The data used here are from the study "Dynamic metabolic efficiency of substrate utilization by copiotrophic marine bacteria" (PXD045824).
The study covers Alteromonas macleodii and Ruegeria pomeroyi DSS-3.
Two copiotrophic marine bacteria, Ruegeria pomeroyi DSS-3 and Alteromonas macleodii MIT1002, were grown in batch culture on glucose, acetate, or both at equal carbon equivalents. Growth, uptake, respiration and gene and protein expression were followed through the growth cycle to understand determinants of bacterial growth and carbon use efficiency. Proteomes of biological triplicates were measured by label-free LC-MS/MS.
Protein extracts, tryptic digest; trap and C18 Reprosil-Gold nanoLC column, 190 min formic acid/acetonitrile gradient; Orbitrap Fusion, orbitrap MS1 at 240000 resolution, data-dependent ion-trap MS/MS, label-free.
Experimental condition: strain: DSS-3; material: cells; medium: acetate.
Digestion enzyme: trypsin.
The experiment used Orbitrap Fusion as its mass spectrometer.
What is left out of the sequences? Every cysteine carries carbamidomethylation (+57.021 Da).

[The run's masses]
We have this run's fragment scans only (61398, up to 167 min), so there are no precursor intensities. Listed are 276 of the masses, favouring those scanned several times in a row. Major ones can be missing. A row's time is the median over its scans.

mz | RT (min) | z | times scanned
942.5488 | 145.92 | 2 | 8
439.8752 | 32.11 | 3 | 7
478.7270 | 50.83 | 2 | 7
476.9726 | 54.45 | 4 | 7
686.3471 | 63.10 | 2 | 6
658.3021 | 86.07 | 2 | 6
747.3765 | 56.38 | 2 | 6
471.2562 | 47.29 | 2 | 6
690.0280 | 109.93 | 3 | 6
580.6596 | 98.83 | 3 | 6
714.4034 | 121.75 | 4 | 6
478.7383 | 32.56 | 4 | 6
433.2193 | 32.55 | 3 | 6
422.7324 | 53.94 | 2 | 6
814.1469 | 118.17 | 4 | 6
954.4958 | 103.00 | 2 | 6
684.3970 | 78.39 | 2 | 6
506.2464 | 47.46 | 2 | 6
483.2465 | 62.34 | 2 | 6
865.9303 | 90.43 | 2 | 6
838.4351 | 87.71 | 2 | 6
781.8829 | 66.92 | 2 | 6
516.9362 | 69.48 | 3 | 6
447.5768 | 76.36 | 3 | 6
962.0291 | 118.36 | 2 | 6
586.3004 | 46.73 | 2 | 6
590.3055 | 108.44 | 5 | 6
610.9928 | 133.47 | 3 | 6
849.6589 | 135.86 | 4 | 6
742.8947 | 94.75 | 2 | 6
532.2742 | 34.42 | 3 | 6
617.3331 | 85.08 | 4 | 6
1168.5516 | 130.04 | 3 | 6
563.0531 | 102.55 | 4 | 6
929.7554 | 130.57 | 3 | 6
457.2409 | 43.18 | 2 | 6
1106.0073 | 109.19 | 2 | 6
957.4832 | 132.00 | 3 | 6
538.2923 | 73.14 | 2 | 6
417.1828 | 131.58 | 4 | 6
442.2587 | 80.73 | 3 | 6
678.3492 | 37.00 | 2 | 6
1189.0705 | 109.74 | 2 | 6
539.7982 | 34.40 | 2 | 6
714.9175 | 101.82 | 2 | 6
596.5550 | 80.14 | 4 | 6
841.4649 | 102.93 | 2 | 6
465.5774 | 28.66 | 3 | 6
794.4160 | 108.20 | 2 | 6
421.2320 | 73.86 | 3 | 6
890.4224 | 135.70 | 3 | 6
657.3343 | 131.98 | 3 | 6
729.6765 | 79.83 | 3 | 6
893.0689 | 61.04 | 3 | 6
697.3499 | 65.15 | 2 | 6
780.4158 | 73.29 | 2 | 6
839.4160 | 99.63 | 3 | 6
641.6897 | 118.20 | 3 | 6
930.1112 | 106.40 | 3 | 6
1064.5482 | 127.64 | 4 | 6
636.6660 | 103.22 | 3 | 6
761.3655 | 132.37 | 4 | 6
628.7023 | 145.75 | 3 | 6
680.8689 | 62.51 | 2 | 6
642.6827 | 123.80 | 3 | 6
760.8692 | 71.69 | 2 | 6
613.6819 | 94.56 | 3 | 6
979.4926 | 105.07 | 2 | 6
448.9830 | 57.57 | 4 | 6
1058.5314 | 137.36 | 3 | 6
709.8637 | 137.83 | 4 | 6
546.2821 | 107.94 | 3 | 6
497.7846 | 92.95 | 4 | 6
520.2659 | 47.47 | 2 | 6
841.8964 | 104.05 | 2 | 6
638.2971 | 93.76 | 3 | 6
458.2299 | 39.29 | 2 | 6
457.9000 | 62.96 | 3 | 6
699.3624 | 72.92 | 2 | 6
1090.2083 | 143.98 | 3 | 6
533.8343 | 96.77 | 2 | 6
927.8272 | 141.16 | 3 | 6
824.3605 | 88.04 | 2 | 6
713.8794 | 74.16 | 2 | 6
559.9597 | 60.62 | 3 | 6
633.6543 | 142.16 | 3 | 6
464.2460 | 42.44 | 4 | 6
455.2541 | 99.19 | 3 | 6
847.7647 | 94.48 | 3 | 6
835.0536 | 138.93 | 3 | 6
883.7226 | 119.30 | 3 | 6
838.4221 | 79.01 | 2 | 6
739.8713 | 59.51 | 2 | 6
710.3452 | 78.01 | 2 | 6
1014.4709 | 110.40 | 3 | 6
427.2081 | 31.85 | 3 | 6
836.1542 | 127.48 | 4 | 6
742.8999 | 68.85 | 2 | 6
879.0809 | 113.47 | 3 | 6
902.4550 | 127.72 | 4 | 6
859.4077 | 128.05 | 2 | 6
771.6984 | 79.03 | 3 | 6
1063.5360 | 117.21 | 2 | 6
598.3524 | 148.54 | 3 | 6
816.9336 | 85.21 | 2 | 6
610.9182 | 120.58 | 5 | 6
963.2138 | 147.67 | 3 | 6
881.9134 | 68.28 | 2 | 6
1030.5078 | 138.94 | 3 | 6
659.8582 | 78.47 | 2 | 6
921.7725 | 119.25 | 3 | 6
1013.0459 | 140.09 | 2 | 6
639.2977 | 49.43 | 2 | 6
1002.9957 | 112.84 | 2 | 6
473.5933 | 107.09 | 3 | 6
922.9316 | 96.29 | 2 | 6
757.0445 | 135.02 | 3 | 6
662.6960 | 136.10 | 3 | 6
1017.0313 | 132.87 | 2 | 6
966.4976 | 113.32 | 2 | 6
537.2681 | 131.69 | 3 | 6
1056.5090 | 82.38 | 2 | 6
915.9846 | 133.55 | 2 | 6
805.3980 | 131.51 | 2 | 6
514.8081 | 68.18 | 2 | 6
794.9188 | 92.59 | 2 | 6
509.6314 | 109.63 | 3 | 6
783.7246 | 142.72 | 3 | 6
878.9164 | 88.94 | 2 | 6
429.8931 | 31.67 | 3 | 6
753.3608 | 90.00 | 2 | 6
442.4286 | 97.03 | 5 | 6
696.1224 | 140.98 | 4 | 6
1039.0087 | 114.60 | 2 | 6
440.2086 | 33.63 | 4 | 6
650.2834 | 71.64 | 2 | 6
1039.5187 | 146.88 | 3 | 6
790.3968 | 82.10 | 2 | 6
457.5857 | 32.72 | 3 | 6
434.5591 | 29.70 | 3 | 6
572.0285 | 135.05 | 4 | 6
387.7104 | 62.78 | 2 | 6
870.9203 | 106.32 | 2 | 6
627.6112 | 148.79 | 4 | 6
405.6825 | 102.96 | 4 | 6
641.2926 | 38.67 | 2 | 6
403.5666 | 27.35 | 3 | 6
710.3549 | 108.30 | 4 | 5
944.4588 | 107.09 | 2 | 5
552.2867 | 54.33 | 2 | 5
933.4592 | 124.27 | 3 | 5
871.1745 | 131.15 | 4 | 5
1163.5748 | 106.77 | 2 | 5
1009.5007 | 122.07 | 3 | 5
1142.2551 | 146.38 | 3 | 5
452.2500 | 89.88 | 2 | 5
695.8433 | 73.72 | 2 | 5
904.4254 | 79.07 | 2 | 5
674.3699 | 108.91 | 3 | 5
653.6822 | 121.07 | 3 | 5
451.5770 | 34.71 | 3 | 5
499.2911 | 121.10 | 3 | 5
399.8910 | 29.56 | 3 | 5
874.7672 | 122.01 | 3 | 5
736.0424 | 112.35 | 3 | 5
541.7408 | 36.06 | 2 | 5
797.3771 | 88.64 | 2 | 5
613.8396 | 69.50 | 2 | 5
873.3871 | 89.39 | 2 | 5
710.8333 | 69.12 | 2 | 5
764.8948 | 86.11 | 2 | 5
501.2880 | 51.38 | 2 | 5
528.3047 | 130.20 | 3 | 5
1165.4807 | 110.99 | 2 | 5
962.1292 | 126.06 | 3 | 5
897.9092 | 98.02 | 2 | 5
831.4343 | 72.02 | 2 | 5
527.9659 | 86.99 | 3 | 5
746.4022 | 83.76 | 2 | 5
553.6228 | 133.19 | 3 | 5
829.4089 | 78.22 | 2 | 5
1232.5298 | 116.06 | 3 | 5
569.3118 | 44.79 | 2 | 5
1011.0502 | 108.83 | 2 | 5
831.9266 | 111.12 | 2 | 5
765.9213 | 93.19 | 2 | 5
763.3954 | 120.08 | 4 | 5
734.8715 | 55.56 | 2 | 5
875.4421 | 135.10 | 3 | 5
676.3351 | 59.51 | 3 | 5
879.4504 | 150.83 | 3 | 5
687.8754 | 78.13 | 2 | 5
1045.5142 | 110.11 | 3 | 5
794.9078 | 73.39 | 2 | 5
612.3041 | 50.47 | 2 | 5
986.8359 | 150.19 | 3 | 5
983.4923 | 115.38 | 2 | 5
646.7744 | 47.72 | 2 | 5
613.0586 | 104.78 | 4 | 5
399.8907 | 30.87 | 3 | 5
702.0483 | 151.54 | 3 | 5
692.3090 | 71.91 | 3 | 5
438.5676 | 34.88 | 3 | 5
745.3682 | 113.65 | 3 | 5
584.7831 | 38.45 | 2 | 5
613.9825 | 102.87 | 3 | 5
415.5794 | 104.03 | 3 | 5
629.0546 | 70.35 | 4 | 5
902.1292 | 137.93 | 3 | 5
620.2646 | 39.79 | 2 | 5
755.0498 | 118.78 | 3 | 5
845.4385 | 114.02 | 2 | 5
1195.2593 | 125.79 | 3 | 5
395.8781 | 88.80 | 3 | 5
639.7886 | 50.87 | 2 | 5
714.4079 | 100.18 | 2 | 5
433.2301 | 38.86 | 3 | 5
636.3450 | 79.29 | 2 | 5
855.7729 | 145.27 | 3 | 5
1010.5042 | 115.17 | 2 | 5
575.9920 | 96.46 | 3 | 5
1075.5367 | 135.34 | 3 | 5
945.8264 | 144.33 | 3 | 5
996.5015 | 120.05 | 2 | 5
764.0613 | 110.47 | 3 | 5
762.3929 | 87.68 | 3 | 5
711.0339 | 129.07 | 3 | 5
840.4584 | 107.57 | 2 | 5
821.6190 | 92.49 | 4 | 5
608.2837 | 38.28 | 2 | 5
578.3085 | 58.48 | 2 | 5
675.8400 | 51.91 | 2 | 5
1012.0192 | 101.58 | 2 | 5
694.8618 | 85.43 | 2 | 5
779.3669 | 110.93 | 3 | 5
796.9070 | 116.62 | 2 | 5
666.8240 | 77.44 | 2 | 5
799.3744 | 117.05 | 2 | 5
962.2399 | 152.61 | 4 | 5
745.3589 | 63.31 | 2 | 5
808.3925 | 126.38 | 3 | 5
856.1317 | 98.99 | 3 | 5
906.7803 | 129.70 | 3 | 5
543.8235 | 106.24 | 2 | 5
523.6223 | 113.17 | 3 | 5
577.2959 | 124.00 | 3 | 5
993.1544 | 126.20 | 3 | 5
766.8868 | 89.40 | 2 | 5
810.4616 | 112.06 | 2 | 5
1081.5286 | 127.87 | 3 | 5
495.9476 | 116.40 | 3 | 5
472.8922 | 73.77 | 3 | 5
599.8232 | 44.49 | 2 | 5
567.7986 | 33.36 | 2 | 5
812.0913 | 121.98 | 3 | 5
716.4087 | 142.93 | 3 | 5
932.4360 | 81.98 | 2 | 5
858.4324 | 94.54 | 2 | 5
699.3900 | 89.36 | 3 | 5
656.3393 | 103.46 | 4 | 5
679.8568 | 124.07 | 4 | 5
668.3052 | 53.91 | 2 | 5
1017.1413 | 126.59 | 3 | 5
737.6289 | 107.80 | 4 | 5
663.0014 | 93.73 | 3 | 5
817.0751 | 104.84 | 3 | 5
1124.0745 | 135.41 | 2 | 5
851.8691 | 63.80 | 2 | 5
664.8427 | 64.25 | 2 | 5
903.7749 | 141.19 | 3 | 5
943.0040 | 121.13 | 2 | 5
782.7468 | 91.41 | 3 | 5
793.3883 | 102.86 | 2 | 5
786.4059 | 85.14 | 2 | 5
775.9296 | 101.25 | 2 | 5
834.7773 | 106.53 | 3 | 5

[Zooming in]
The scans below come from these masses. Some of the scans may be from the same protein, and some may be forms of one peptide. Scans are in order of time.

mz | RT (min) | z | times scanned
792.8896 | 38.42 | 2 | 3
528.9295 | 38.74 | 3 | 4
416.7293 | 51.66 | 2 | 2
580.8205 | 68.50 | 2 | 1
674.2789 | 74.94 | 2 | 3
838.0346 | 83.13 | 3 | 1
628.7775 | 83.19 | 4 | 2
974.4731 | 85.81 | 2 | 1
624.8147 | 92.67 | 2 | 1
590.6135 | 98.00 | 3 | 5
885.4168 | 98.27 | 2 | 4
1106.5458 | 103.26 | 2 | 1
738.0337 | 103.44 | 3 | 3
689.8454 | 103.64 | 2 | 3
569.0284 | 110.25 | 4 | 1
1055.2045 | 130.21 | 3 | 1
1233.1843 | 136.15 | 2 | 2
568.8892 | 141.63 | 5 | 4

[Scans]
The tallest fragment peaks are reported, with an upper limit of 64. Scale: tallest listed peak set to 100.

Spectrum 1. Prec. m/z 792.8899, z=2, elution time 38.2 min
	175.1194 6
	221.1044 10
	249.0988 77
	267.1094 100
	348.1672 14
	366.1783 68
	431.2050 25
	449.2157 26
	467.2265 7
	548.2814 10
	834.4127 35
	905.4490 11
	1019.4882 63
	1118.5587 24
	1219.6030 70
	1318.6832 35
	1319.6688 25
Annotation: y1 +R (175.1194); y6 (548.2814); y10 (834.4127); y11 +A (905.4490); y12 +N (1019.4882); y13 +V (1118.5587); y14 +T (1219.6030); y15 +V (1318.6832); b2 +EH (267.1094); b3 +V (366.1783); b4 +T (467.2265); b2-H2O (249.0988); b3-H2O (348.1672); b4-H2O (449.2157)
Ranking:
1) EHVTVNAGTAGGGGTTR - high
From: Acyl-[acyl-carrier-protein]--UDP-N-acetylglucosamine O-acyltransferase (lpxA, Q5LSU3)

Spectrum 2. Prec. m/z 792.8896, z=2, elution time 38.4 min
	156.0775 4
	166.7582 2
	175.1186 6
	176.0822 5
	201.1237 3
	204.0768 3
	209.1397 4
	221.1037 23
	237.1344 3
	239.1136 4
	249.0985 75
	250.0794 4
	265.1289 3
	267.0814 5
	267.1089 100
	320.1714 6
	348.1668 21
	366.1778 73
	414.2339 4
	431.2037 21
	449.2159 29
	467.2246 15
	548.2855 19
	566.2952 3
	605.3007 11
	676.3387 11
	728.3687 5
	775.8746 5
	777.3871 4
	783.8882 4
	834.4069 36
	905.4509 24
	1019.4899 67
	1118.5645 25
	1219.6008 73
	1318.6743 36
The same precursor as scan 1 and at about the same time. Shared peaks include that scan's y1, y6, y10, y11, y12, y13, y14 and y15.
Annotation: y1 +R (175.1186); y6 (548.2855); y7 +G (605.3007); y8 +A (676.3387); y9 +T (777.3871); y10 +G (834.4069); y11 +A (905.4509); y12 +N (1019.4899); y13 +V (1118.5645); y14 +T (1219.6008); y15 +V (1318.6743); y16(2+) +H (728.3687); b2 +EH (267.1089); b3 +V (366.1778); b4 +T (467.2246); b5 +V (566.2952); b2-H2O (249.0985); b3-H2O (348.1668); b4-H2O (449.2159); a2 (239.1136); p-H2O(2+) (783.8882); int(VT) (201.1237); int(HV-CO) (209.1397); int(HV) (237.1344); int(VTVN) (414.2339)
Ranking:
1) EHVTVNAGTAGGGGTTR - high
From: Acyl-[acyl-carrier-protein]--UDP-N-acetylglucosamine O-acyltransferase (lpxA, Q5LSU3)

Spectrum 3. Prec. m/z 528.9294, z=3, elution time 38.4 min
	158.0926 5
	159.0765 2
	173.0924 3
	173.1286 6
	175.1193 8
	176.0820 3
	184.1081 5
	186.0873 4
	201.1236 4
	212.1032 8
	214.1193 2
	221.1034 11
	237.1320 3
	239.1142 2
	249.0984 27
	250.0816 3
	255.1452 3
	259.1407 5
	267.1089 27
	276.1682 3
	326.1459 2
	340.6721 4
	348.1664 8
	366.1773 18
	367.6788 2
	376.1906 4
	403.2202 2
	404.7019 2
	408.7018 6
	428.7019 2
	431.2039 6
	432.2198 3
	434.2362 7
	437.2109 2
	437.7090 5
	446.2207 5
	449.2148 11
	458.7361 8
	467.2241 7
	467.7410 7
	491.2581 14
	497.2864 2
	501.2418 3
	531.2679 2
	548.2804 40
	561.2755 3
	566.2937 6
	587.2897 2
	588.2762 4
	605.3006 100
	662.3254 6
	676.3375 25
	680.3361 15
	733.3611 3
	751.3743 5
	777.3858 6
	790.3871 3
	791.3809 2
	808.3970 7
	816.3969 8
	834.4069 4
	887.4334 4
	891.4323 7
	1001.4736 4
The same neutral mass as scan 1, in a different charge state and at about the same time. Recurring here: that scan's b2, b3, b4, y1, y6 and y10.
Annotation: y1 +R (175.1193); y2 +T (276.1682); y4 +GT (434.2362); y5 +G (491.2581); y6 +G (548.2804); y7 +G (605.3006); y8 +A (676.3375); y9 +T (777.3858); y10 +G (834.4069); b2 +EH (267.1089); b3 +V (366.1773); b4 +T (467.2241); b5 +V (566.2937); b6 +N (680.3361); b6(2+) (340.6721); b7 +A (751.3743); b7(2+) (376.1906); b8 +G (808.3970); b8(2+) (404.7019); y1-NH3 (158.0926); y2-NH3 (259.1407); y7-H2O (587.2897); y7-NH3 (588.2762); y10-H2O (816.3969); y10-H2O(2+) (408.7018); y11-H2O (887.4334); y12-H2O (1001.4736); y12-H2O(2+) (501.2418); b2-H2O (249.0984); b3-H2O (348.1664); b4-H2O (449.2148); b6-H2O (662.3254); b7-H2O (733.3611); b7-NH3(2+) (367.6788); b8-H2O (790.3871); b9-H2O (891.4323); b9-H2O(2+) (446.2207); a2 (239.1142); int(GT) (159.0765); int(TA) (173.0924); int(VT-CO) (173.1286); int(NA) (186.0873); int(VT) (201.1236); int(VN) (214.1193)
Ranking:
1) EHVTVNAGTAGGGGTTR - high
From: Acyl-[acyl-carrier-protein]--UDP-N-acetylglucosamine O-acyltransferase (lpxA, Q5LSU3)

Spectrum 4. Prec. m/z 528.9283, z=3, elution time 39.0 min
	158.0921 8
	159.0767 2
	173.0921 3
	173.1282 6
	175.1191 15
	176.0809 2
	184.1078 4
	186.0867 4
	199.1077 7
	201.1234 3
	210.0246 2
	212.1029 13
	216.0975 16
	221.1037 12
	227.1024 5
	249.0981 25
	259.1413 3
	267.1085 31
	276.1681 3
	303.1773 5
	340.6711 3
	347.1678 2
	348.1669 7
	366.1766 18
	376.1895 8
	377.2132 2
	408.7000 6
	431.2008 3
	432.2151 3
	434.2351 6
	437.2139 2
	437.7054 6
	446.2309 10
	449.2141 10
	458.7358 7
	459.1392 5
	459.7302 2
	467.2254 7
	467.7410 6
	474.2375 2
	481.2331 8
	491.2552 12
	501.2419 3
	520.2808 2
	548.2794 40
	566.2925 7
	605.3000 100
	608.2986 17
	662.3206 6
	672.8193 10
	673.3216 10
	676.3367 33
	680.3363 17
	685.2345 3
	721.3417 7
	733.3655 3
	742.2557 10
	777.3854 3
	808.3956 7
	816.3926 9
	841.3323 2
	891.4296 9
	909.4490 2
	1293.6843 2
The same neutral mass as scan 2, at another charge. Shared peaks include scan 2's b3, b4, b5, y1, y6, y7, y8 and y9.
Annotation: y1 +R (175.1191); y2 +T (276.1681); y3 +T (377.2132); y4 +G (434.2351); y5 +G (491.2552); y6 +G (548.2794); y7 +G (605.3000); y8 +A (676.3367); y9 +T (777.3854); b2 +EH (267.1085); b3 +V (366.1766); b4 +T (467.2254); b5 +V (566.2925); b6 +N (680.3363); b6(2+) (340.6711); b7(2+) +A (376.1895); b8 +G (808.3956); b9 +T (909.4490); y1-NH3 (158.0921); y2-NH3 (259.1413); y10-H2O (816.3926); y10-H2O(2+) (408.7000); y12-H2O(2+) (501.2419); b2-H2O (249.0981); b3-H2O (348.1669); b4-H2O (449.2141); b6-H2O (662.3206); b7-H2O (733.3655); b9-H2O (891.4296); int(GT) (159.0767); int(TA) (173.0921); int(VT-CO) (173.1282); int(NA) (186.0867); int(VT) (201.1234); int(GGT) (216.0975)
Ranking:
1) EHVTVNAGTAGGGGTTR - high
From: Acyl-[acyl-carrier-protein]--UDP-N-acetylglucosamine O-acyltransferase (lpxA, Q5LSU3)

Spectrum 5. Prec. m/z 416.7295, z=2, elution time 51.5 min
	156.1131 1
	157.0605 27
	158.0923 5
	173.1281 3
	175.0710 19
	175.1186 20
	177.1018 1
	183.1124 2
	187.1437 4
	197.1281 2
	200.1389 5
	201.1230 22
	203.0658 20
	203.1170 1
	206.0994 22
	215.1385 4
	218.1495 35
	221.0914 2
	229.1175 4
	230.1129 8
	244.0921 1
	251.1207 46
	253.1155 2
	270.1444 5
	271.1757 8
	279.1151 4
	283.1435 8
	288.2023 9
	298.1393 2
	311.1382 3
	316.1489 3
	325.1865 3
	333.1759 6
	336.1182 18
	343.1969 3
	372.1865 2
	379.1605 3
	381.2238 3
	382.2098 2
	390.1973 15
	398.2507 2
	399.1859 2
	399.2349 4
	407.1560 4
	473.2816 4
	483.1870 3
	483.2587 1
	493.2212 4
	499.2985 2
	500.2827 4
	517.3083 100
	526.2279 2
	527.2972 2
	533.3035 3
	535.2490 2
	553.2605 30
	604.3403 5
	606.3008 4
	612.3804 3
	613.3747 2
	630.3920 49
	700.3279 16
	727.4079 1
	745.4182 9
Annotation: y1 +R (175.1186); y2 +L (288.2023); y4 +TQ (517.3083); y5 +I (630.3920); y6 +D (745.4182); b2 +SD (203.0658); b3 +I (316.1489); y1-NH3 (158.0923); y2-NH3 (271.1757); y3-H2O (398.2507); y3-NH3 (399.2349); y4-H2O (499.2985); y4-NH3 (500.2827); y5-H2O (612.3804); y6-H2O (727.4079); b3-H2O (298.1393); b4-H2O (399.1859); a2 (175.0710); int(IT-CO) (187.1437); int(IT-H2O) (197.1281); int(DI-CO) (201.1230); int(IT) (215.1385); int(DI) (229.1175); int(TQ) (230.1129); int(ITQ-H2O) (325.1865); int(ITQ) (343.1969)
Ranking:
1) SDITQLR - high
From: Acyl-[acyl-carrier-protein]--UDP-N-acetylglucosamine O-acyltransferase (lpxA, Q5LSU3)
Probably co-isolated: MFYGDAK/2 at m/z 416.19, with y2 (218.1495); b2 (279.1151); y3 (333.1759); y4 (390.1973); y5 (553.2605); y6 (700.3279)

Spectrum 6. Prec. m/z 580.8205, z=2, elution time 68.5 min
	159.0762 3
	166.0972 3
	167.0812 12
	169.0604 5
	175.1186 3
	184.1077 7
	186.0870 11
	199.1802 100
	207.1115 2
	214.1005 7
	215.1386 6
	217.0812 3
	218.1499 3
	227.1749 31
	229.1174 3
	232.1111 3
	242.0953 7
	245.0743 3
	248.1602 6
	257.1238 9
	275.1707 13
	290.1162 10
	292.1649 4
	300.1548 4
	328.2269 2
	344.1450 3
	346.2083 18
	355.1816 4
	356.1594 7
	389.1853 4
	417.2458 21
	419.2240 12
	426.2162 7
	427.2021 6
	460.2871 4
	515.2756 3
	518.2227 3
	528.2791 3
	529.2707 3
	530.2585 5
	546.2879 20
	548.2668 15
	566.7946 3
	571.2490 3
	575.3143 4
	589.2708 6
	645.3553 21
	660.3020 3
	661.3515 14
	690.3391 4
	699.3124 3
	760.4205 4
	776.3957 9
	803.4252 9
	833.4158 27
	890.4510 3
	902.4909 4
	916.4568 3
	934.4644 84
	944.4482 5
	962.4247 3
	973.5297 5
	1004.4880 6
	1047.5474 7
Annotation: y2 +AK (218.1499); y3 +G (275.1707); y4 +A (346.2083); y5 +A (417.2458); y6 +E (546.2879); y7 +V (645.3553); y8 +M (776.3957); y9 +G (833.4158); y10 +T (934.4644); y11 +I (1047.5474); b2 +II (227.1749); y6-H2O (528.2791); y10-H2O (916.4568); y11-H2O(2+) (515.2756); a2 (199.1802); int(TG) (159.0762); int(IT) (215.1386); int(VE) (229.1174); int(TGM) (290.1162); int(VEA) (300.1548); int(TGMV) (389.1853)
Ranking:
1) IITGMVEAAGAK - high
From: Methionine aminopeptidase (map, Q5LM02)
Probably co-isolated: GQAVLDDTALR/2 at m/z 579.81, with y1 (175.1186); b2 (186.0870); b3 (257.1238); y4 (460.2871); y5 (575.3143); y6 (690.3391); y7 (803.4252); y8 (902.4909); y9 (973.5297)

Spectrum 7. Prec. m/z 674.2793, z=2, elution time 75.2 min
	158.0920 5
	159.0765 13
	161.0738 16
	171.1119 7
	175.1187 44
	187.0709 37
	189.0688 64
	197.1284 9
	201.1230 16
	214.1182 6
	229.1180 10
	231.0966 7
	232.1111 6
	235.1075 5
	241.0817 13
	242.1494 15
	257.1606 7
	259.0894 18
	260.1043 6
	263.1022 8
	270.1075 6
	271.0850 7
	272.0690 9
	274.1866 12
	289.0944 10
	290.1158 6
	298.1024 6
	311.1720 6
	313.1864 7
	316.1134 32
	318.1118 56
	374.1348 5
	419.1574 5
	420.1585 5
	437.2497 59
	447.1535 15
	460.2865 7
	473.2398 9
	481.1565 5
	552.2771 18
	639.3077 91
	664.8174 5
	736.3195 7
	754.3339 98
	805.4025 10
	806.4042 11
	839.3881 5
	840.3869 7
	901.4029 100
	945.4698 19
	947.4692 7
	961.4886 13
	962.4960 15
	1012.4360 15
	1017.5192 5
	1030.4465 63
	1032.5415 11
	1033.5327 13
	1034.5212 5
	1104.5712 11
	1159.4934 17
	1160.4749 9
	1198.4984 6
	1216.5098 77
Annotation: y1 +R (175.1187); y2 +V (274.1866); y3 +Y (437.2497); y4 +D (552.2771); y5 +S (639.3077); y6 +D (754.3339); y7 +F (901.4029); y8 +E (1030.4465); y9 +E (1159.4934); y10 +G (1216.5098); b2 +MG (189.0688); b3 +E (318.1118); b4 +E (447.1535); y1-NH3 (158.0920); y2-NH3 (257.1606); y6-H2O (736.3195); y8-H2O (1012.4360); y10-H2O (1198.4984); a2 (161.0738); a3 (290.1158); a4 (419.1574); int(GE-CO) (159.0765); int(GE) (187.0709); int(FD-CO) (235.1075); int(FD) (263.1022); int(GEE-H2O) (298.1024); int(GEE) (316.1134); int(DSDY) (481.1565)
Ranking:
1) MGEEFDSDYVR - high
From: Acyl-[acyl-carrier-protein]--UDP-N-acetylglucosamine O-acyltransferase (lpxA, Q5LSU3)

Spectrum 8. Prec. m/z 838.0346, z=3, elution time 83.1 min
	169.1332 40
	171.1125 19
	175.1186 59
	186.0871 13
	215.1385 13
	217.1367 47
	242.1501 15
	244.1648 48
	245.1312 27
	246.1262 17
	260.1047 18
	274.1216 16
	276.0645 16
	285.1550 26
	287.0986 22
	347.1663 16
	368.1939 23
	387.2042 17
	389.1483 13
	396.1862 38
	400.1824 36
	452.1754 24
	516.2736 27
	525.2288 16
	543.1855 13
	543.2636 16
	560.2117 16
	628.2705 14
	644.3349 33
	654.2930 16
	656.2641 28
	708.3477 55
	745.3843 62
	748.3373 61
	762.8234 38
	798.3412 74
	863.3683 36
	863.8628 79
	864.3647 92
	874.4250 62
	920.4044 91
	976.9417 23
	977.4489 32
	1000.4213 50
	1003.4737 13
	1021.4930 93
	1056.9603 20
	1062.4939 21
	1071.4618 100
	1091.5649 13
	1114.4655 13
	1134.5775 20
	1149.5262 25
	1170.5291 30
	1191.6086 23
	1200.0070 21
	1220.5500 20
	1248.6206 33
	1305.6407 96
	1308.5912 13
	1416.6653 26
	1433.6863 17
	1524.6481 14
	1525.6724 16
Annotation: y1 +R (175.1186); y3 +GD (347.1663); y6 +CQL (748.3373); y7 +D (863.3683); y8 +H (1000.4213); y9 +A (1071.4618); y10 +V (1170.5291); y11(2+) +H (654.2930); y13 +GC (1524.6481); y13(2+) (762.8234); y14(2+) +A (798.3412); y15(2+) +M (863.8628); y16(2+) +L (920.4044); y17(2+) +L (976.9417); y18(2+) +C (1056.9603); y19(2+) +D (1114.4655); y21(2+) +GN (1200.0070); b2 +IG (171.1125); b3 +N (285.1550); b4 +D (400.1824); b5 +C (560.2117); b5-NH3 (543.1855); b6-NH3 (656.2641); int(LM-CO) (217.1367); int(QL) (242.1501); int(LM) (245.1312); int(CL-CO) (246.1262); int(MAG) (260.1047); int(CL) (274.1216); int(DC) (276.0645); int(GND) (287.0986); int(CLL) (387.2042); int(DCL) (389.1483); y15(2+)+i (864.3647); y17(2+)+i (977.4489)
Ranking:
1) IGNDCLLMAGCHVAHDCQLGDR - high
From: Acyl-[acyl-carrier-protein]--UDP-N-acetylglucosamine O-acyltransferase (lpxA, Q5LSU3)

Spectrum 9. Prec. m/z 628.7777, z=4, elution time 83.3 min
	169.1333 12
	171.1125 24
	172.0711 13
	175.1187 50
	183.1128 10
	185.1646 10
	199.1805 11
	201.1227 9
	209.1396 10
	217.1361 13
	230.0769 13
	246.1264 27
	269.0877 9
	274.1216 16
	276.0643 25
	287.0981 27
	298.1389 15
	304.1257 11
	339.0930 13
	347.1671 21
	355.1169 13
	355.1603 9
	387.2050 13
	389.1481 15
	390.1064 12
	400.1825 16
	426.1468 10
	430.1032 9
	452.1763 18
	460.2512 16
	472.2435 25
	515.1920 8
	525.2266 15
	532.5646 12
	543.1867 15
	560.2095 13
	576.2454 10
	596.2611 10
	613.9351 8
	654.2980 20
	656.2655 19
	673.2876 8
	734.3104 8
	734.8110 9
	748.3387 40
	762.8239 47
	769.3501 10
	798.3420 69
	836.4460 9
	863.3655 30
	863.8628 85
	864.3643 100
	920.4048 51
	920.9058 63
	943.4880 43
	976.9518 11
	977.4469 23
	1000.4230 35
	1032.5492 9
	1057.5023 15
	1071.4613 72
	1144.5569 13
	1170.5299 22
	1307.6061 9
The same neutral mass as scan 8, at another charge and at about the same time. Recurring here: scan 8's y9, y10, y11(2+), y13(2+), y14(2+), y15(2+), y16(2+) and y17(2+).
Annotation: y1 +R (175.1187); y3 +GD (347.1671); y4 +L (460.2512); y6 +CQ (748.3387); y7 +D (863.3655); y8 +H (1000.4230); y9 +A (1071.4613); y10 +V (1170.5299); y11(2+) +H (654.2980); y12(2+) +C (734.3104); y13(2+) +G (762.8239); y14(2+) +A (798.3420); y14(3+) (532.5646); y15(2+) +M (863.8628); y15(3+) (576.2454); y16(2+) +L (920.4048); y16(3+) (613.9351); y17(2+) +L (976.9518); b2 +IG (171.1125); b4 +ND (400.1825); b5 +C (560.2095); b5-NH3 (543.1867); b6-NH3 (656.2655); b7-NH3 (769.3501); int(GN) (172.0711); int(ND) (230.0769); int(CL-CO) (246.1264); int(CL) (274.1216); int(DC) (276.0643); int(GND) (287.0981); int(GCH) (355.1169); int(CLL) (387.2050); int(DCL) (389.1481); int(NDC) (390.1064); y12(2+)+i (734.8110); y15(2+)+i (864.3643); y16(2+)+i (920.9058); y17(2+)+i (977.4469)
Ranking:
1) IGNDCLLMAGCHVAHDCQLGDR - high
From: Acyl-[acyl-carrier-protein]--UDP-N-acetylglucosamine O-acyltransferase (lpxA, Q5LSU3)

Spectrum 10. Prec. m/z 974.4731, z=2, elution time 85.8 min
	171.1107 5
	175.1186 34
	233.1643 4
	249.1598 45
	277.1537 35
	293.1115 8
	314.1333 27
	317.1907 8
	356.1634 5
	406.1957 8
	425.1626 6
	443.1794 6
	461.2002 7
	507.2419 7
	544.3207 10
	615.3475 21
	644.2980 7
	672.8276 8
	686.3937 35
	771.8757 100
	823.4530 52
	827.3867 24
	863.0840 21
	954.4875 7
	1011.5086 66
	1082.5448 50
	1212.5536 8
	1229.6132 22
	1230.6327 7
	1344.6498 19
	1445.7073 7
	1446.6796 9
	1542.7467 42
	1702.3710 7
Annotation: y1 +R (175.1186); y3 +AA (317.1907); y6 +GAV (544.3207); y7 +A (615.3475); y8 +A (686.3937); y9 +H (823.4530); y10 +M (954.4875); y11 +G (1011.5086); y12 +A (1082.5448); y13 +F (1229.6132); y14 +D (1344.6498); y14(2+) (672.8276); y15 +T (1445.7073); y16 +P (1542.7467); y16(2+) (771.8757); b2 +IY (277.1537); b3 +E (406.1957); y17-H2O(2+) (827.3867); a2 (249.1598); int(AV) (171.1107); int(YE) (293.1115); int(PTD) (314.1333); int(EPTD) (443.1794); int(PTDF) (461.2002)
Ranking:
1) IYEPTDFAGMHAAGAVAAR - high
From: Methionine aminopeptidase (map, Q5LM02)

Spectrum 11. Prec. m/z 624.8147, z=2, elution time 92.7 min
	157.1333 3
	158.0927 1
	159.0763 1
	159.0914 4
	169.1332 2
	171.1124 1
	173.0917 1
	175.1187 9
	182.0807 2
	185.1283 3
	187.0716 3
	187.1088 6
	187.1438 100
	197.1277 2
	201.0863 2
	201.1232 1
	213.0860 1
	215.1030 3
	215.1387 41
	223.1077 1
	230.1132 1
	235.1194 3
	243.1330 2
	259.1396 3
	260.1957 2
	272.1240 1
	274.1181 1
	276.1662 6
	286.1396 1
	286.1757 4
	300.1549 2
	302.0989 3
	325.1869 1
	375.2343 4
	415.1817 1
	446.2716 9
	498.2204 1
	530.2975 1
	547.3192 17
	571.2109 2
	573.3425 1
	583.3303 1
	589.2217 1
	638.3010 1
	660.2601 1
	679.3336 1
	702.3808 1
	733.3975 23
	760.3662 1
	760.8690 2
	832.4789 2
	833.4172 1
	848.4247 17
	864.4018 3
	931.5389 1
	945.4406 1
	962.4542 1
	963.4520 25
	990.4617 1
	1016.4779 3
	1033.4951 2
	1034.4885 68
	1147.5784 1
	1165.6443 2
Annotation: y1 +R (175.1187); y2 +T (276.1662); y3 +V (375.2343); y4 +A (446.2716); y5 +T (547.3192); y6 +W (733.3975); y7 +D (848.4247); y8 +D (963.4520); y9 +A (1034.4885); y10 +L (1147.5784); b2 +TL (215.1387); b3 +A (286.1757); y1-NH3 (158.0927); y2-NH3 (259.1396); y5-NH3 (530.2975); y8-H2O (945.4406); y9-H2O (1016.4779); b2-H2O (197.1277); b5-H2O (498.2204); a2 (187.1438); int(LA-CO) (157.1333); int(AD-CO) (159.0763); int(AV) (171.1124); int(TA) (173.0917); int(LA) (185.1283); int(AD) (187.0716); int(VT) (201.1232); int(LAD) (300.1549); int(ADD) (302.0989); int(LADD) (415.1817); W immonium (159.0914)
Ranking:
1) TLADDWTAVTR - high
From: Methionine aminopeptidase (map, Q5LM02)

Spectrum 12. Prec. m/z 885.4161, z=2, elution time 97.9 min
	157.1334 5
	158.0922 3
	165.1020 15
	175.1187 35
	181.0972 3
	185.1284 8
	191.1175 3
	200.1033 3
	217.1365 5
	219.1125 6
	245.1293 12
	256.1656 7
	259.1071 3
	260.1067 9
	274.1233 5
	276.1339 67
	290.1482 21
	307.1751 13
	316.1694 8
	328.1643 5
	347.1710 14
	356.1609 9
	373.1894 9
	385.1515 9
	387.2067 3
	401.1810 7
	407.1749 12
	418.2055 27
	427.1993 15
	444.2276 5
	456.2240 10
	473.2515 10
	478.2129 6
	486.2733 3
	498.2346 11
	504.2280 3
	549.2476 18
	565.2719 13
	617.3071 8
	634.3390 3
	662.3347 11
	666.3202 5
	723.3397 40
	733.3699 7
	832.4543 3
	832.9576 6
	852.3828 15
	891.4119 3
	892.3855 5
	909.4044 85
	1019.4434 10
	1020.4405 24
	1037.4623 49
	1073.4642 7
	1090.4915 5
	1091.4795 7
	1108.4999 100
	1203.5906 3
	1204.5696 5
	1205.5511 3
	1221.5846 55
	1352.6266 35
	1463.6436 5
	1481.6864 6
Annotation: y1 +R (175.1187); y4 +FQD (565.2719); y5 +T (666.3202); y6 +G (723.3397); y7 +E (852.3828); y8 +G (909.4044); y9 +Q (1037.4623); y10 +A (1108.4999); y11 +L (1221.5846); b3 +AAF (290.1482); b4 +Q (418.2055); b5 +M (549.2476); b6 +L (662.3347); b7 +A (733.3699); b12 (1205.5511); b13 +F (1352.6266); y1-NH3 (158.0922); y8-NH3 (892.3855); y9-H2O (1019.4434); y9-NH3 (1020.4405); y10-H2O (1090.4915); y10-NH3 (1091.4795); b4-NH3 (401.1810); a6 (634.3390); int(LA-CO) (157.1334); int(LA) (185.1284); int(AF-CO) (191.1175); int(AQ) (200.1033); int(ML-CO) (217.1365); int(AF) (219.1125); int(ML) (245.1293); int(QM) (260.1067); int(FQ) (276.1339); int(MLA) (316.1694); int(AFQ) (347.1710); int(QML) (373.1894); int(FQM) (407.1749); int(QMLA) (444.2276); int(AFQM) (478.2129)
Ranking:
1) AAFQMLAQGEGTFQDR - high
From: Acyl-[acyl-carrier-protein]--UDP-N-acetylglucosamine O-acyltransferase (lpxA, Q5LSU3)

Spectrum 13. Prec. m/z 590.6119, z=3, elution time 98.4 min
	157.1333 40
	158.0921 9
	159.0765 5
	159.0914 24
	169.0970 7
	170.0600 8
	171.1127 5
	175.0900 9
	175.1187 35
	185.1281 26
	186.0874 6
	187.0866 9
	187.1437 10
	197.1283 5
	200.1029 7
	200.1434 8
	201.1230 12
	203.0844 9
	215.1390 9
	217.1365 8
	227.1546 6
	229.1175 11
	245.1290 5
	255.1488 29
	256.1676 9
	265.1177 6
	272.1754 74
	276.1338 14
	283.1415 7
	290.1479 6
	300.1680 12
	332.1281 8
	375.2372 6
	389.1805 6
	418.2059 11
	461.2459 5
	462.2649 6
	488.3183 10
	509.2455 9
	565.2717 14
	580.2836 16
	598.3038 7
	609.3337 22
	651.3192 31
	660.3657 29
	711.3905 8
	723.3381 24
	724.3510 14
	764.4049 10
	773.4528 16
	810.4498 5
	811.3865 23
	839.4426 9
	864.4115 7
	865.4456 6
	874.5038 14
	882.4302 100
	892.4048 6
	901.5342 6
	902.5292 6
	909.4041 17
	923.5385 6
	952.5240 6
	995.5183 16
The same neutral mass as scan 12, in a different charge state. Shared peaks include that scan's b3, b4, y1, y4, y6 and y8.
Annotation: y1 +R (175.1187); y4 +FQD (565.2717); y4(2+) (283.1415); y6 +GT (723.3381); y8 +GE (909.4041); b3 +AAF (290.1479); b4 +Q (418.2059); y1-NH3 (158.0921)
Ranking:
1) AAFQMLAQGEGTFQDR - fairly high
From: Acyl-[acyl-carrier-protein]--UDP-N-acetylglucosamine O-acyltransferase (lpxA, Q5LSU3)
Probably co-isolated: WIASDFSLSR/2 at m/z 591.30, with b2 (300.1680); y3 (375.2372); y4 (462.2649); y5 (609.3337); y8 (882.4302); y9 (995.5183)

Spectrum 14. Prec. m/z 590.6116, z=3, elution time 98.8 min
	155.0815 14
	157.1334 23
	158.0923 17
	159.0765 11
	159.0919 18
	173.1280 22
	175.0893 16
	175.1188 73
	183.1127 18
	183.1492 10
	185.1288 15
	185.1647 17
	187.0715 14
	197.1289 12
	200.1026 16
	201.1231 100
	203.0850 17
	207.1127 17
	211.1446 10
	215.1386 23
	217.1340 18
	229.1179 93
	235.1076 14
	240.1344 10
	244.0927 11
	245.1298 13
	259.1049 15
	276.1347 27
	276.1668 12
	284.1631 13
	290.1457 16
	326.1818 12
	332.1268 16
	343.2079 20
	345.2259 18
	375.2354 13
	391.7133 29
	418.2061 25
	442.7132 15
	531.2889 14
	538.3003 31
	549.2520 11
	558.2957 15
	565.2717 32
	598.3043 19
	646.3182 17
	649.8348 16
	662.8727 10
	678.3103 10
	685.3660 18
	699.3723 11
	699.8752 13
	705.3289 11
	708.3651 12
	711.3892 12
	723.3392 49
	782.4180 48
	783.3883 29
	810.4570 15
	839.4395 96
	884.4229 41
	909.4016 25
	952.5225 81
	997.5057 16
The same precursor as scan 13 and at about the same time. Shared peaks include scan 13's b3, b4, y1, y4, y6 and y8.
Annotation: y1 +R (175.1188); y4 +FQD (565.2717); y6 +GT (723.3392); y8 +GE (909.4016); b3 +AAF (290.1457); b4 +Q (418.2061); b5 +M (549.2520); y1-NH3 (158.0923); y6-H2O (705.3289)
Ranking:
1) AAFQMLAQGEGTFQDR - fairly high
From: Acyl-[acyl-carrier-protein]--UDP-N-acetylglucosamine O-acyltransferase (lpxA, Q5LSU3)
Probably co-isolated: GGGSLVTSLITHDADVAR/3 at m/z 590.31, with b4 (259.1049); y3 (345.2259); y5 (531.2889); y8 (884.4229); y9 (997.5057)

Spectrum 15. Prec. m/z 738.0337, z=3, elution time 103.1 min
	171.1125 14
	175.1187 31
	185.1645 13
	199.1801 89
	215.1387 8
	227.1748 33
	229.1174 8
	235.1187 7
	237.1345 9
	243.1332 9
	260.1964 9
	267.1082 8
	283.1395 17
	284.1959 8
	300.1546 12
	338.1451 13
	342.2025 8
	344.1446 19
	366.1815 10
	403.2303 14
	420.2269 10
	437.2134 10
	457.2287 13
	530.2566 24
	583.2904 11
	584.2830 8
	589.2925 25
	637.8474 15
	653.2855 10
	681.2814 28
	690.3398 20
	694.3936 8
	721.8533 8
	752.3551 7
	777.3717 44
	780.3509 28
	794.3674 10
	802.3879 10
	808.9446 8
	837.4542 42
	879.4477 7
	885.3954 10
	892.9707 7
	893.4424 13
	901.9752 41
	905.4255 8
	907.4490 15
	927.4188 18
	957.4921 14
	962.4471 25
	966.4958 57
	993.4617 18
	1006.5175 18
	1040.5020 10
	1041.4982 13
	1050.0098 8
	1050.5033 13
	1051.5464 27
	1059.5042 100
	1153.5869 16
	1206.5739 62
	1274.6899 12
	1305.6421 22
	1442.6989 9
Annotation: y1 +R (175.1187); y3 +ID (403.2303); y5 +GE (589.2925); y6 +T (690.3398); y7 +S (777.3717); y8 +Q (905.4255); y9 +G (962.4471); y10 +P (1059.5042); y10(2+) (530.2566); y11 +F (1206.5739); y12 +V (1305.6421); y13 +H (1442.6989); y13(2+) (721.8533); y18(2+) (993.4617); y19(2+) +L (1050.0098); b2 +IL (227.1748); b3 +D (342.2025); b4 +D (457.2287); b8 (907.4490); b9 +V (1006.5175); b10 +F (1153.5869); y10-H2O (1041.4982); a2 (199.1801); int(EI-CO) (215.1387); int(LD) (229.1174); int(HV) (237.1345); int(EI) (243.1332); int(EH) (267.1082); int(PGQ) (283.1395); int(DIA) (300.1546); int(AEH) (338.1451); int(LDD) (344.1446); int(AEHV) (437.2134); y19(2+)+i (1050.5033)
Ranking:
1) ILDDIAEHVFPGQSTGEIDR - high
From: Methionine aminopeptidase (map, Q5LM02)

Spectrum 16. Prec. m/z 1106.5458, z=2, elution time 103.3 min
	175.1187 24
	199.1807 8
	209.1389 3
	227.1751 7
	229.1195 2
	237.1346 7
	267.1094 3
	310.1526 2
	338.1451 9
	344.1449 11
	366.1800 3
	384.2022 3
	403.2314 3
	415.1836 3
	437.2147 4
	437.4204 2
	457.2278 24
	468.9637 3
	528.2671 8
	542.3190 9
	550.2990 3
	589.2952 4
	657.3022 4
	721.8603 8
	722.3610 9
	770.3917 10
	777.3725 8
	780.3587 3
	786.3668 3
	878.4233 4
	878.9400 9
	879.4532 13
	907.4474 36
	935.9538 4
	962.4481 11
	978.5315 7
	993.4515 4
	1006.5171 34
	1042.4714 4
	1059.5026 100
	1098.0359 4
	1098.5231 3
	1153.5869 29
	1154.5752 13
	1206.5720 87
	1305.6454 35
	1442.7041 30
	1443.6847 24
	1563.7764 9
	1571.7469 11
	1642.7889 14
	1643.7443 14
The same neutral mass as scan 15, at another charge and at about the same time. Shared peaks include scan 15's y7, y9, y10, y11, y12, y13, y13(2+) and y18(2+).
Annotation: y1 +R (175.1187); y3 +ID (403.2314); y5 +GE (589.2952); y7 +ST (777.3725); y9 +GQ (962.4481); y10 +P (1059.5026); y11 +F (1206.5720); y12 +V (1305.6454); y13 +H (1442.7041); y13(2+) (721.8603); y14 +E (1571.7469); y14(2+) (786.3668); y15 +A (1642.7889); y16(2+) +I (878.4233); y17(2+) +D (935.9538); y18(2+) +D (993.4515); b2 +IL (227.1751); b4 +DD (457.2278); b7 +IAE (770.3917); b8 +H (907.4474); b9 +V (1006.5171); b10 +F (1153.5869); y10-NH3 (1042.4714); a2 (199.1807); a8 (879.4532); p-NH3(2+) (1098.0359); int(HV-CO) (209.1389); int(LD) (229.1195); int(HV) (237.1346); int(EH) (267.1094); int(AEH) (338.1451); int(LDD) (344.1449); int(HVF) (384.2022); int(DDIA) (415.1836); int(AEHV) (437.2147); y13(2+)+i (722.3610)
Ranking:
1) ILDDIAEHVFPGQSTGEIDR - high
From: Methionine aminopeptidase (map, Q5LM02)

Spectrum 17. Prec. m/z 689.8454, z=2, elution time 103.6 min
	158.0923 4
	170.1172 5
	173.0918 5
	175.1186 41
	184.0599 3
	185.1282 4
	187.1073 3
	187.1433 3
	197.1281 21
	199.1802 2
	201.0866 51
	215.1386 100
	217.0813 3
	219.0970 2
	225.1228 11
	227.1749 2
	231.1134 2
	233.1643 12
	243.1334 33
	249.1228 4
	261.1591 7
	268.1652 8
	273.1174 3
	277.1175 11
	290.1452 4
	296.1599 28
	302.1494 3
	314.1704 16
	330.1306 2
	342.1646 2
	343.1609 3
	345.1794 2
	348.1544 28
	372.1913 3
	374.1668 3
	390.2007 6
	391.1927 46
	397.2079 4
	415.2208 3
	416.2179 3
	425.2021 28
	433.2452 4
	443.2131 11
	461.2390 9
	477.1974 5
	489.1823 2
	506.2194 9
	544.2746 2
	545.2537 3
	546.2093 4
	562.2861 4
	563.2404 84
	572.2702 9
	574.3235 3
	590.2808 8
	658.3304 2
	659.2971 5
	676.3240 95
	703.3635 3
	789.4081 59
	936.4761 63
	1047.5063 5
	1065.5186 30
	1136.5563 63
Annotation: y1 +R (175.1186); y2 +D (290.1452); y3 +T (391.1927); y4 +D (506.2194); y5 +G (563.2404); y6 +L (676.3240); y7 +I (789.4081); y8 +F (936.4761); y9 +E (1065.5186); y10 +A (1136.5563); b2 +EI (243.1334); b3 +A (314.1704); b4 +E (443.2131); b5 +F (590.2808); b6 +I (703.3635); y1-NH3 (158.0923); y2-NH3 (273.1174); y3-NH3 (374.1668); y5-NH3 (546.2093); y6-NH3 (659.2971); y9-H2O (1047.5063); b2-H2O (225.1228); b3-H2O (296.1599); b4-H2O (425.2021); b5-H2O (572.2702); a2 (215.1386); a4 (415.2208); a5 (562.2861); int(AE-CO) (173.0918); int(IA) (185.1282); int(IL-CO) (199.1802); int(AE) (201.0866); int(DT) (217.0813); int(IL) (227.1749); int(FI-CO) (233.1643); int(EF-CO) (249.1228); int(FI) (261.1591); int(EF) (277.1175); int(AEF) (348.1544); int(EFI-H2O) (372.1913); int(EFI) (390.2007); int(IAEF) (461.2390)
Ranking:
1) EIAEFILGDTDR - high
From: Acyl-[acyl-carrier-protein]--UDP-N-acetylglucosamine O-acyltransferase (lpxA, Q5LSU3)

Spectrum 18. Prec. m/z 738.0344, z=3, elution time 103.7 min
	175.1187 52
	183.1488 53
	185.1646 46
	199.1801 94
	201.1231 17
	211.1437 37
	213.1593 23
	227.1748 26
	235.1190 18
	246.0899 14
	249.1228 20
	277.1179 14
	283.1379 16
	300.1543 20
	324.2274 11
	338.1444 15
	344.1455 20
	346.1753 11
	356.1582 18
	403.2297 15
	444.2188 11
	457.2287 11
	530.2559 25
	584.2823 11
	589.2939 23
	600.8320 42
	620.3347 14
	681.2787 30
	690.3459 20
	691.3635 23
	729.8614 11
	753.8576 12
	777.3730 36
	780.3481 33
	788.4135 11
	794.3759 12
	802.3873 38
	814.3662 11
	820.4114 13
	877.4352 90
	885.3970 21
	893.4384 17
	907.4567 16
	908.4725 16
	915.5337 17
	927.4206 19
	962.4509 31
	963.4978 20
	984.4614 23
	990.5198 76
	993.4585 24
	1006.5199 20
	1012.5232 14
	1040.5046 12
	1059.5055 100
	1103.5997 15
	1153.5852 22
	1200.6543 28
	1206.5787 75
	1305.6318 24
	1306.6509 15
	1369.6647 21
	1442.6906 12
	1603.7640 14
The same precursor as scan 15. Recurring here: scan 15's y7, y9, y10, y10(2+), y11, y12, y13 and y18(2+).
Annotation: y1 +R (175.1187); y3 +ID (403.2297); y5 +GE (589.2939); y6 +T (690.3459); y7 +S (777.3730); y9 +GQ (962.4509); y10 +P (1059.5055); y10(2+) (530.2559); y11 +F (1206.5787); y12 +V (1305.6318); y13 +H (1442.6906); y18(2+) (993.4585); b2 +IL (227.1748); b4 +DD (457.2287); b8 (907.4567); b9 +V (1006.5199); b10 +F (1153.5852); y8-H2O(2+) (444.2188); y18-H2O(2+) (984.4614); a2 (199.1801); int(PGQ) (283.1379); int(DIA) (300.1543); int(AEH) (338.1444); int(LDD) (344.1455)
Ranking:
1) ILDDIAEHVFPGQSTGEIDR - high
From: Methionine aminopeptidase (map, Q5LM02)

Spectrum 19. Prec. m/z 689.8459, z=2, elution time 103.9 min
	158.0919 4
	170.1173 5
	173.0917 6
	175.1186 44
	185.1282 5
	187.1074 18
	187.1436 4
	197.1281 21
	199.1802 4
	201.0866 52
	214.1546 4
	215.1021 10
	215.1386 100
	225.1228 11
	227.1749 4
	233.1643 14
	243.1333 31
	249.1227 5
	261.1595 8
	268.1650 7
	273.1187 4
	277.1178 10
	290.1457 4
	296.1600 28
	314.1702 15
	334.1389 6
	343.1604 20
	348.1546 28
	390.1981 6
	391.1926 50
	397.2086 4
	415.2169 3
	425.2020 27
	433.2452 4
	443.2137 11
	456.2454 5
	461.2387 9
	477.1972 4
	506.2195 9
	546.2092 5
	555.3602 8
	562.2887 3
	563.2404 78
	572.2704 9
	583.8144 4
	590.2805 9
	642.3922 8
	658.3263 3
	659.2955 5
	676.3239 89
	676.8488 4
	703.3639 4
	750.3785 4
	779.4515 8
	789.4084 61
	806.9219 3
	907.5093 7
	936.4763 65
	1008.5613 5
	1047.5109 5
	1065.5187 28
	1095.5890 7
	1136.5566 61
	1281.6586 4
The same precursor as scan 17 and at about the same time. Recurring here: that scan's y3, y4, y5, y6, y7, y8, y9 and y10.
Annotation: y1 +R (175.1186); y2 +D (290.1457); y3 +T (391.1926); y4 +D (506.2195); y5 +G (563.2404); y6 +L (676.3239); y7 +I (789.4084); y8 +F (936.4763); y9 +E (1065.5187); y10 +A (1136.5566); b2 +EI (243.1333); b3 +A (314.1702); b4 +E (443.2137); b5 +F (590.2805); b6 +I (703.3639); y1-NH3 (158.0919); y2-NH3 (273.1187); y5-NH3 (546.2092); y6-NH3 (659.2955); y9-H2O (1047.5109); b2-H2O (225.1228); b3-H2O (296.1600); b4-H2O (425.2020); b5-H2O (572.2704); a2 (215.1386); a4 (415.2169); a5 (562.2887); int(AE-CO) (173.0917); int(IA) (185.1282); int(IL-CO) (199.1802); int(AE) (201.0866); int(IL) (227.1749); int(FI-CO) (233.1643); int(EF-CO) (249.1227); int(FI) (261.1595); int(EF) (277.1178); int(AEF) (348.1546); int(EFI) (390.1981); int(IAEF) (461.2387)
Ranking:
1) EIAEFILGDTDR - high
From: Acyl-[acyl-carrier-protein]--UDP-N-acetylglucosamine O-acyltransferase (lpxA, Q5LSU3)

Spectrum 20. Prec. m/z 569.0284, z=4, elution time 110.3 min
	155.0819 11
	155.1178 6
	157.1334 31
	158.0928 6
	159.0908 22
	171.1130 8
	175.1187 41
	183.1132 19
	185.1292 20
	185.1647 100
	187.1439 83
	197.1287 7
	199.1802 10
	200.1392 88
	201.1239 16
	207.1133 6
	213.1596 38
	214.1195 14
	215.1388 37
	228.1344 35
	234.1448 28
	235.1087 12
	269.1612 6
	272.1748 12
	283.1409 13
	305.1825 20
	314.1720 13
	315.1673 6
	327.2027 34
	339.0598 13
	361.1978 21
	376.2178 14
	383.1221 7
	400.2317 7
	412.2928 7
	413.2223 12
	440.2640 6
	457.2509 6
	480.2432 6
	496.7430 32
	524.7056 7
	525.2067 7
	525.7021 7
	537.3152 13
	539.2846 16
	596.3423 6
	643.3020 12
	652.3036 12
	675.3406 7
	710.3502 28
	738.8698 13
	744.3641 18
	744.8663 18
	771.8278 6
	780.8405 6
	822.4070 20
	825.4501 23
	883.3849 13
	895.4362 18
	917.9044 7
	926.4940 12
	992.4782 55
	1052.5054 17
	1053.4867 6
Annotation: none made
Ranking: none found

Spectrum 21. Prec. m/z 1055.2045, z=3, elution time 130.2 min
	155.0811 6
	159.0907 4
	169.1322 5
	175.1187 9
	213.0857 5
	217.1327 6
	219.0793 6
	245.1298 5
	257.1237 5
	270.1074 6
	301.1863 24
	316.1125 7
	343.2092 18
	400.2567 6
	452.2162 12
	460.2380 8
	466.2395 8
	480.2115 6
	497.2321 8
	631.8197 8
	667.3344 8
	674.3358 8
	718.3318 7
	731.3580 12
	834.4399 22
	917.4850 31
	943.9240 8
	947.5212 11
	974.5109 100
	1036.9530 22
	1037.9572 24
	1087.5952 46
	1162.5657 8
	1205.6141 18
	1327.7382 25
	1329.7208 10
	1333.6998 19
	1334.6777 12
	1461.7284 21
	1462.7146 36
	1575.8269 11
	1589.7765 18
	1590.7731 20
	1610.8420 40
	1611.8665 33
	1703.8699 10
Annotation: y3 +GPK (301.1863); y4 +V (400.2567); y8 (917.4850); y9 +G (974.5109); y10 +I (1087.5952); y15 (1589.7765); b4 (466.2395); b8 (834.4399); b9 +I (947.5212); b11 +EE (1205.6141); b12(2+) +G (631.8197); b13(2+) +A (667.3344); b14 +Q (1461.7284); int(GP) (155.0811); int(PF-CO) (217.1327); int(PF) (245.1298); int(GAQ) (257.1237); int(EEG) (316.1125); int(PFCIVG) (674.3358); y15+i (1590.7731)
Ranking:
1) SQIHPSAIIEEGAQIGADCVIGPFCIVGPK - fairly high
From: Acyl-[acyl-carrier-protein]--UDP-N-acetylglucosamine O-acyltransferase (lpxA, Q5LSU3)

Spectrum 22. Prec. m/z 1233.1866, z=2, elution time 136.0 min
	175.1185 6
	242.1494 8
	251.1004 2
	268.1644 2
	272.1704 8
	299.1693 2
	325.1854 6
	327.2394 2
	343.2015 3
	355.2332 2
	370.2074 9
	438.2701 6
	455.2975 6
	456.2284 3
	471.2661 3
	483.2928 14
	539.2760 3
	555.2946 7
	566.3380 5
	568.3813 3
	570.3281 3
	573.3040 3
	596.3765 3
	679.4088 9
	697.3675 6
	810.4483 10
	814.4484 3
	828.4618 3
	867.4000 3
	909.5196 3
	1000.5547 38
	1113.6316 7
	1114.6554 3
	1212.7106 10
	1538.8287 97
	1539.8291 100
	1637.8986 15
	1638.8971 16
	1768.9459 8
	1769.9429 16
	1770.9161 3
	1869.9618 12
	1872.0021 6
Annotation: y1 +R (175.1185); y2 +P (272.1704); y4 +QA (471.2661); y5 +V (570.3281); y9 (1000.5547); y10 +I (1113.6316); y11 +V (1212.7106); y14 +PND (1538.8287); y15 +V (1637.8986); y16 +M (1768.9459); b3 +GAI (242.1494); b4 +I (355.2332); b6 +GA (483.2928); b7 +L (596.3765); b9 +TM (828.4618); b8-H2O (679.4088); b9-H2O (810.4483); b10-H2O (909.5196); a4 (327.2394); a6 (455.2975); a7 (568.3813); int(VQA) (299.1693); y14+i (1539.8291); y15+i (1638.8971)
Ranking:
1) GAIIGALTMVPNDVIPYGLVQAPR - high
From: Acyl-[acyl-carrier-protein]--UDP-N-acetylglucosamine O-acyltransferase (lpxA, Q5LSU3)

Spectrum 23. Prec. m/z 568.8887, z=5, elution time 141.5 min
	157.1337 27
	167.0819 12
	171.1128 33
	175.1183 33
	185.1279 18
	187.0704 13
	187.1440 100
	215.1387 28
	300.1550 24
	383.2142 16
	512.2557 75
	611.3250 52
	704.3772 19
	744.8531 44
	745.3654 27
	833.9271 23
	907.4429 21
Annotation: y1 +R (175.1183); y3 +AH (383.2142); y4 +E (512.2557); y5 +V (611.3250); y16(2+) (907.4429); b2 +GI (171.1128); b3 +E (300.1550); int(AI-CO) (157.1337); int(AI) (185.1279)
Ranking:
1) GIEMVKPGNTFGDIGHAIQTYVEAHR - fairly high
From: Methionine aminopeptidase (map, Q5LM02)

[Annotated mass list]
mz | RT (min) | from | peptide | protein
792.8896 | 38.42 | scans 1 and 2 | EHVTVNAGTAGGGGTTR | lpxA
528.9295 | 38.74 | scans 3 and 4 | EHVTVNAGTAGGGGTTR | lpxA
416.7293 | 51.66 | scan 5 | SDITQLR | lpxA
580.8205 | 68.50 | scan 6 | IITGMVEAAGAK | map
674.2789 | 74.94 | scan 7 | MGEEFDSDYVR | lpxA
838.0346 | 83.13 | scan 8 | IGNDCLLMAGCHVAHDCQLGDR | lpxA
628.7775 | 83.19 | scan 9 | IGNDCLLMAGCHVAHDCQLGDR | lpxA
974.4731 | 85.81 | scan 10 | IYEPTDFAGMHAAGAVAAR | map
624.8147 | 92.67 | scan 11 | TLADDWTAVTR | map
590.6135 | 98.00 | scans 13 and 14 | AAFQMLAQGEGTFQDR | lpxA
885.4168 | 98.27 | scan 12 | AAFQMLAQGEGTFQDR | lpxA
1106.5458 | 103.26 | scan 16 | ILDDIAEHVFPGQSTGEIDR | map
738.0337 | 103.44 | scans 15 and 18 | ILDDIAEHVFPGQSTGEIDR | map
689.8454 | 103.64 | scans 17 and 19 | EIAEFILGDTDR | lpxA
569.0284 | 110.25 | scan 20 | unknown | -
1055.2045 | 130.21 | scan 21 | SQIHPSAIIEEGAQIGADCVIGPFCIVGPK | lpxA
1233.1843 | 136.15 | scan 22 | GAIIGALTMVPNDVIPYGLVQAPR | lpxA
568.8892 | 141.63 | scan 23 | GIEMVKPGNTFGDIGHAIQTYVEAHR | map

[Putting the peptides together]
- Scans 1, 2, 3, 4, 5, 7, 8, 9, 12, 13, 14, 17, 19, 21 and 22: 8 peptides of Acyl-[acyl-carrier-protein]--UDP-N-acetylglucosamine O-acyltransferase (lpxA, Q5LSU3). These scans cover residues 2-31, 90-128, 164-187, 206-228 and 232-254 of its 261 residues.
- Scans 6, 10, 11, 15, 16, 18 and 23: 5 peptides of Methionine aminopeptidase (map, Q5LM02). These scans cover residues 15-65, 144-169 and 224-234 of its 269 residues.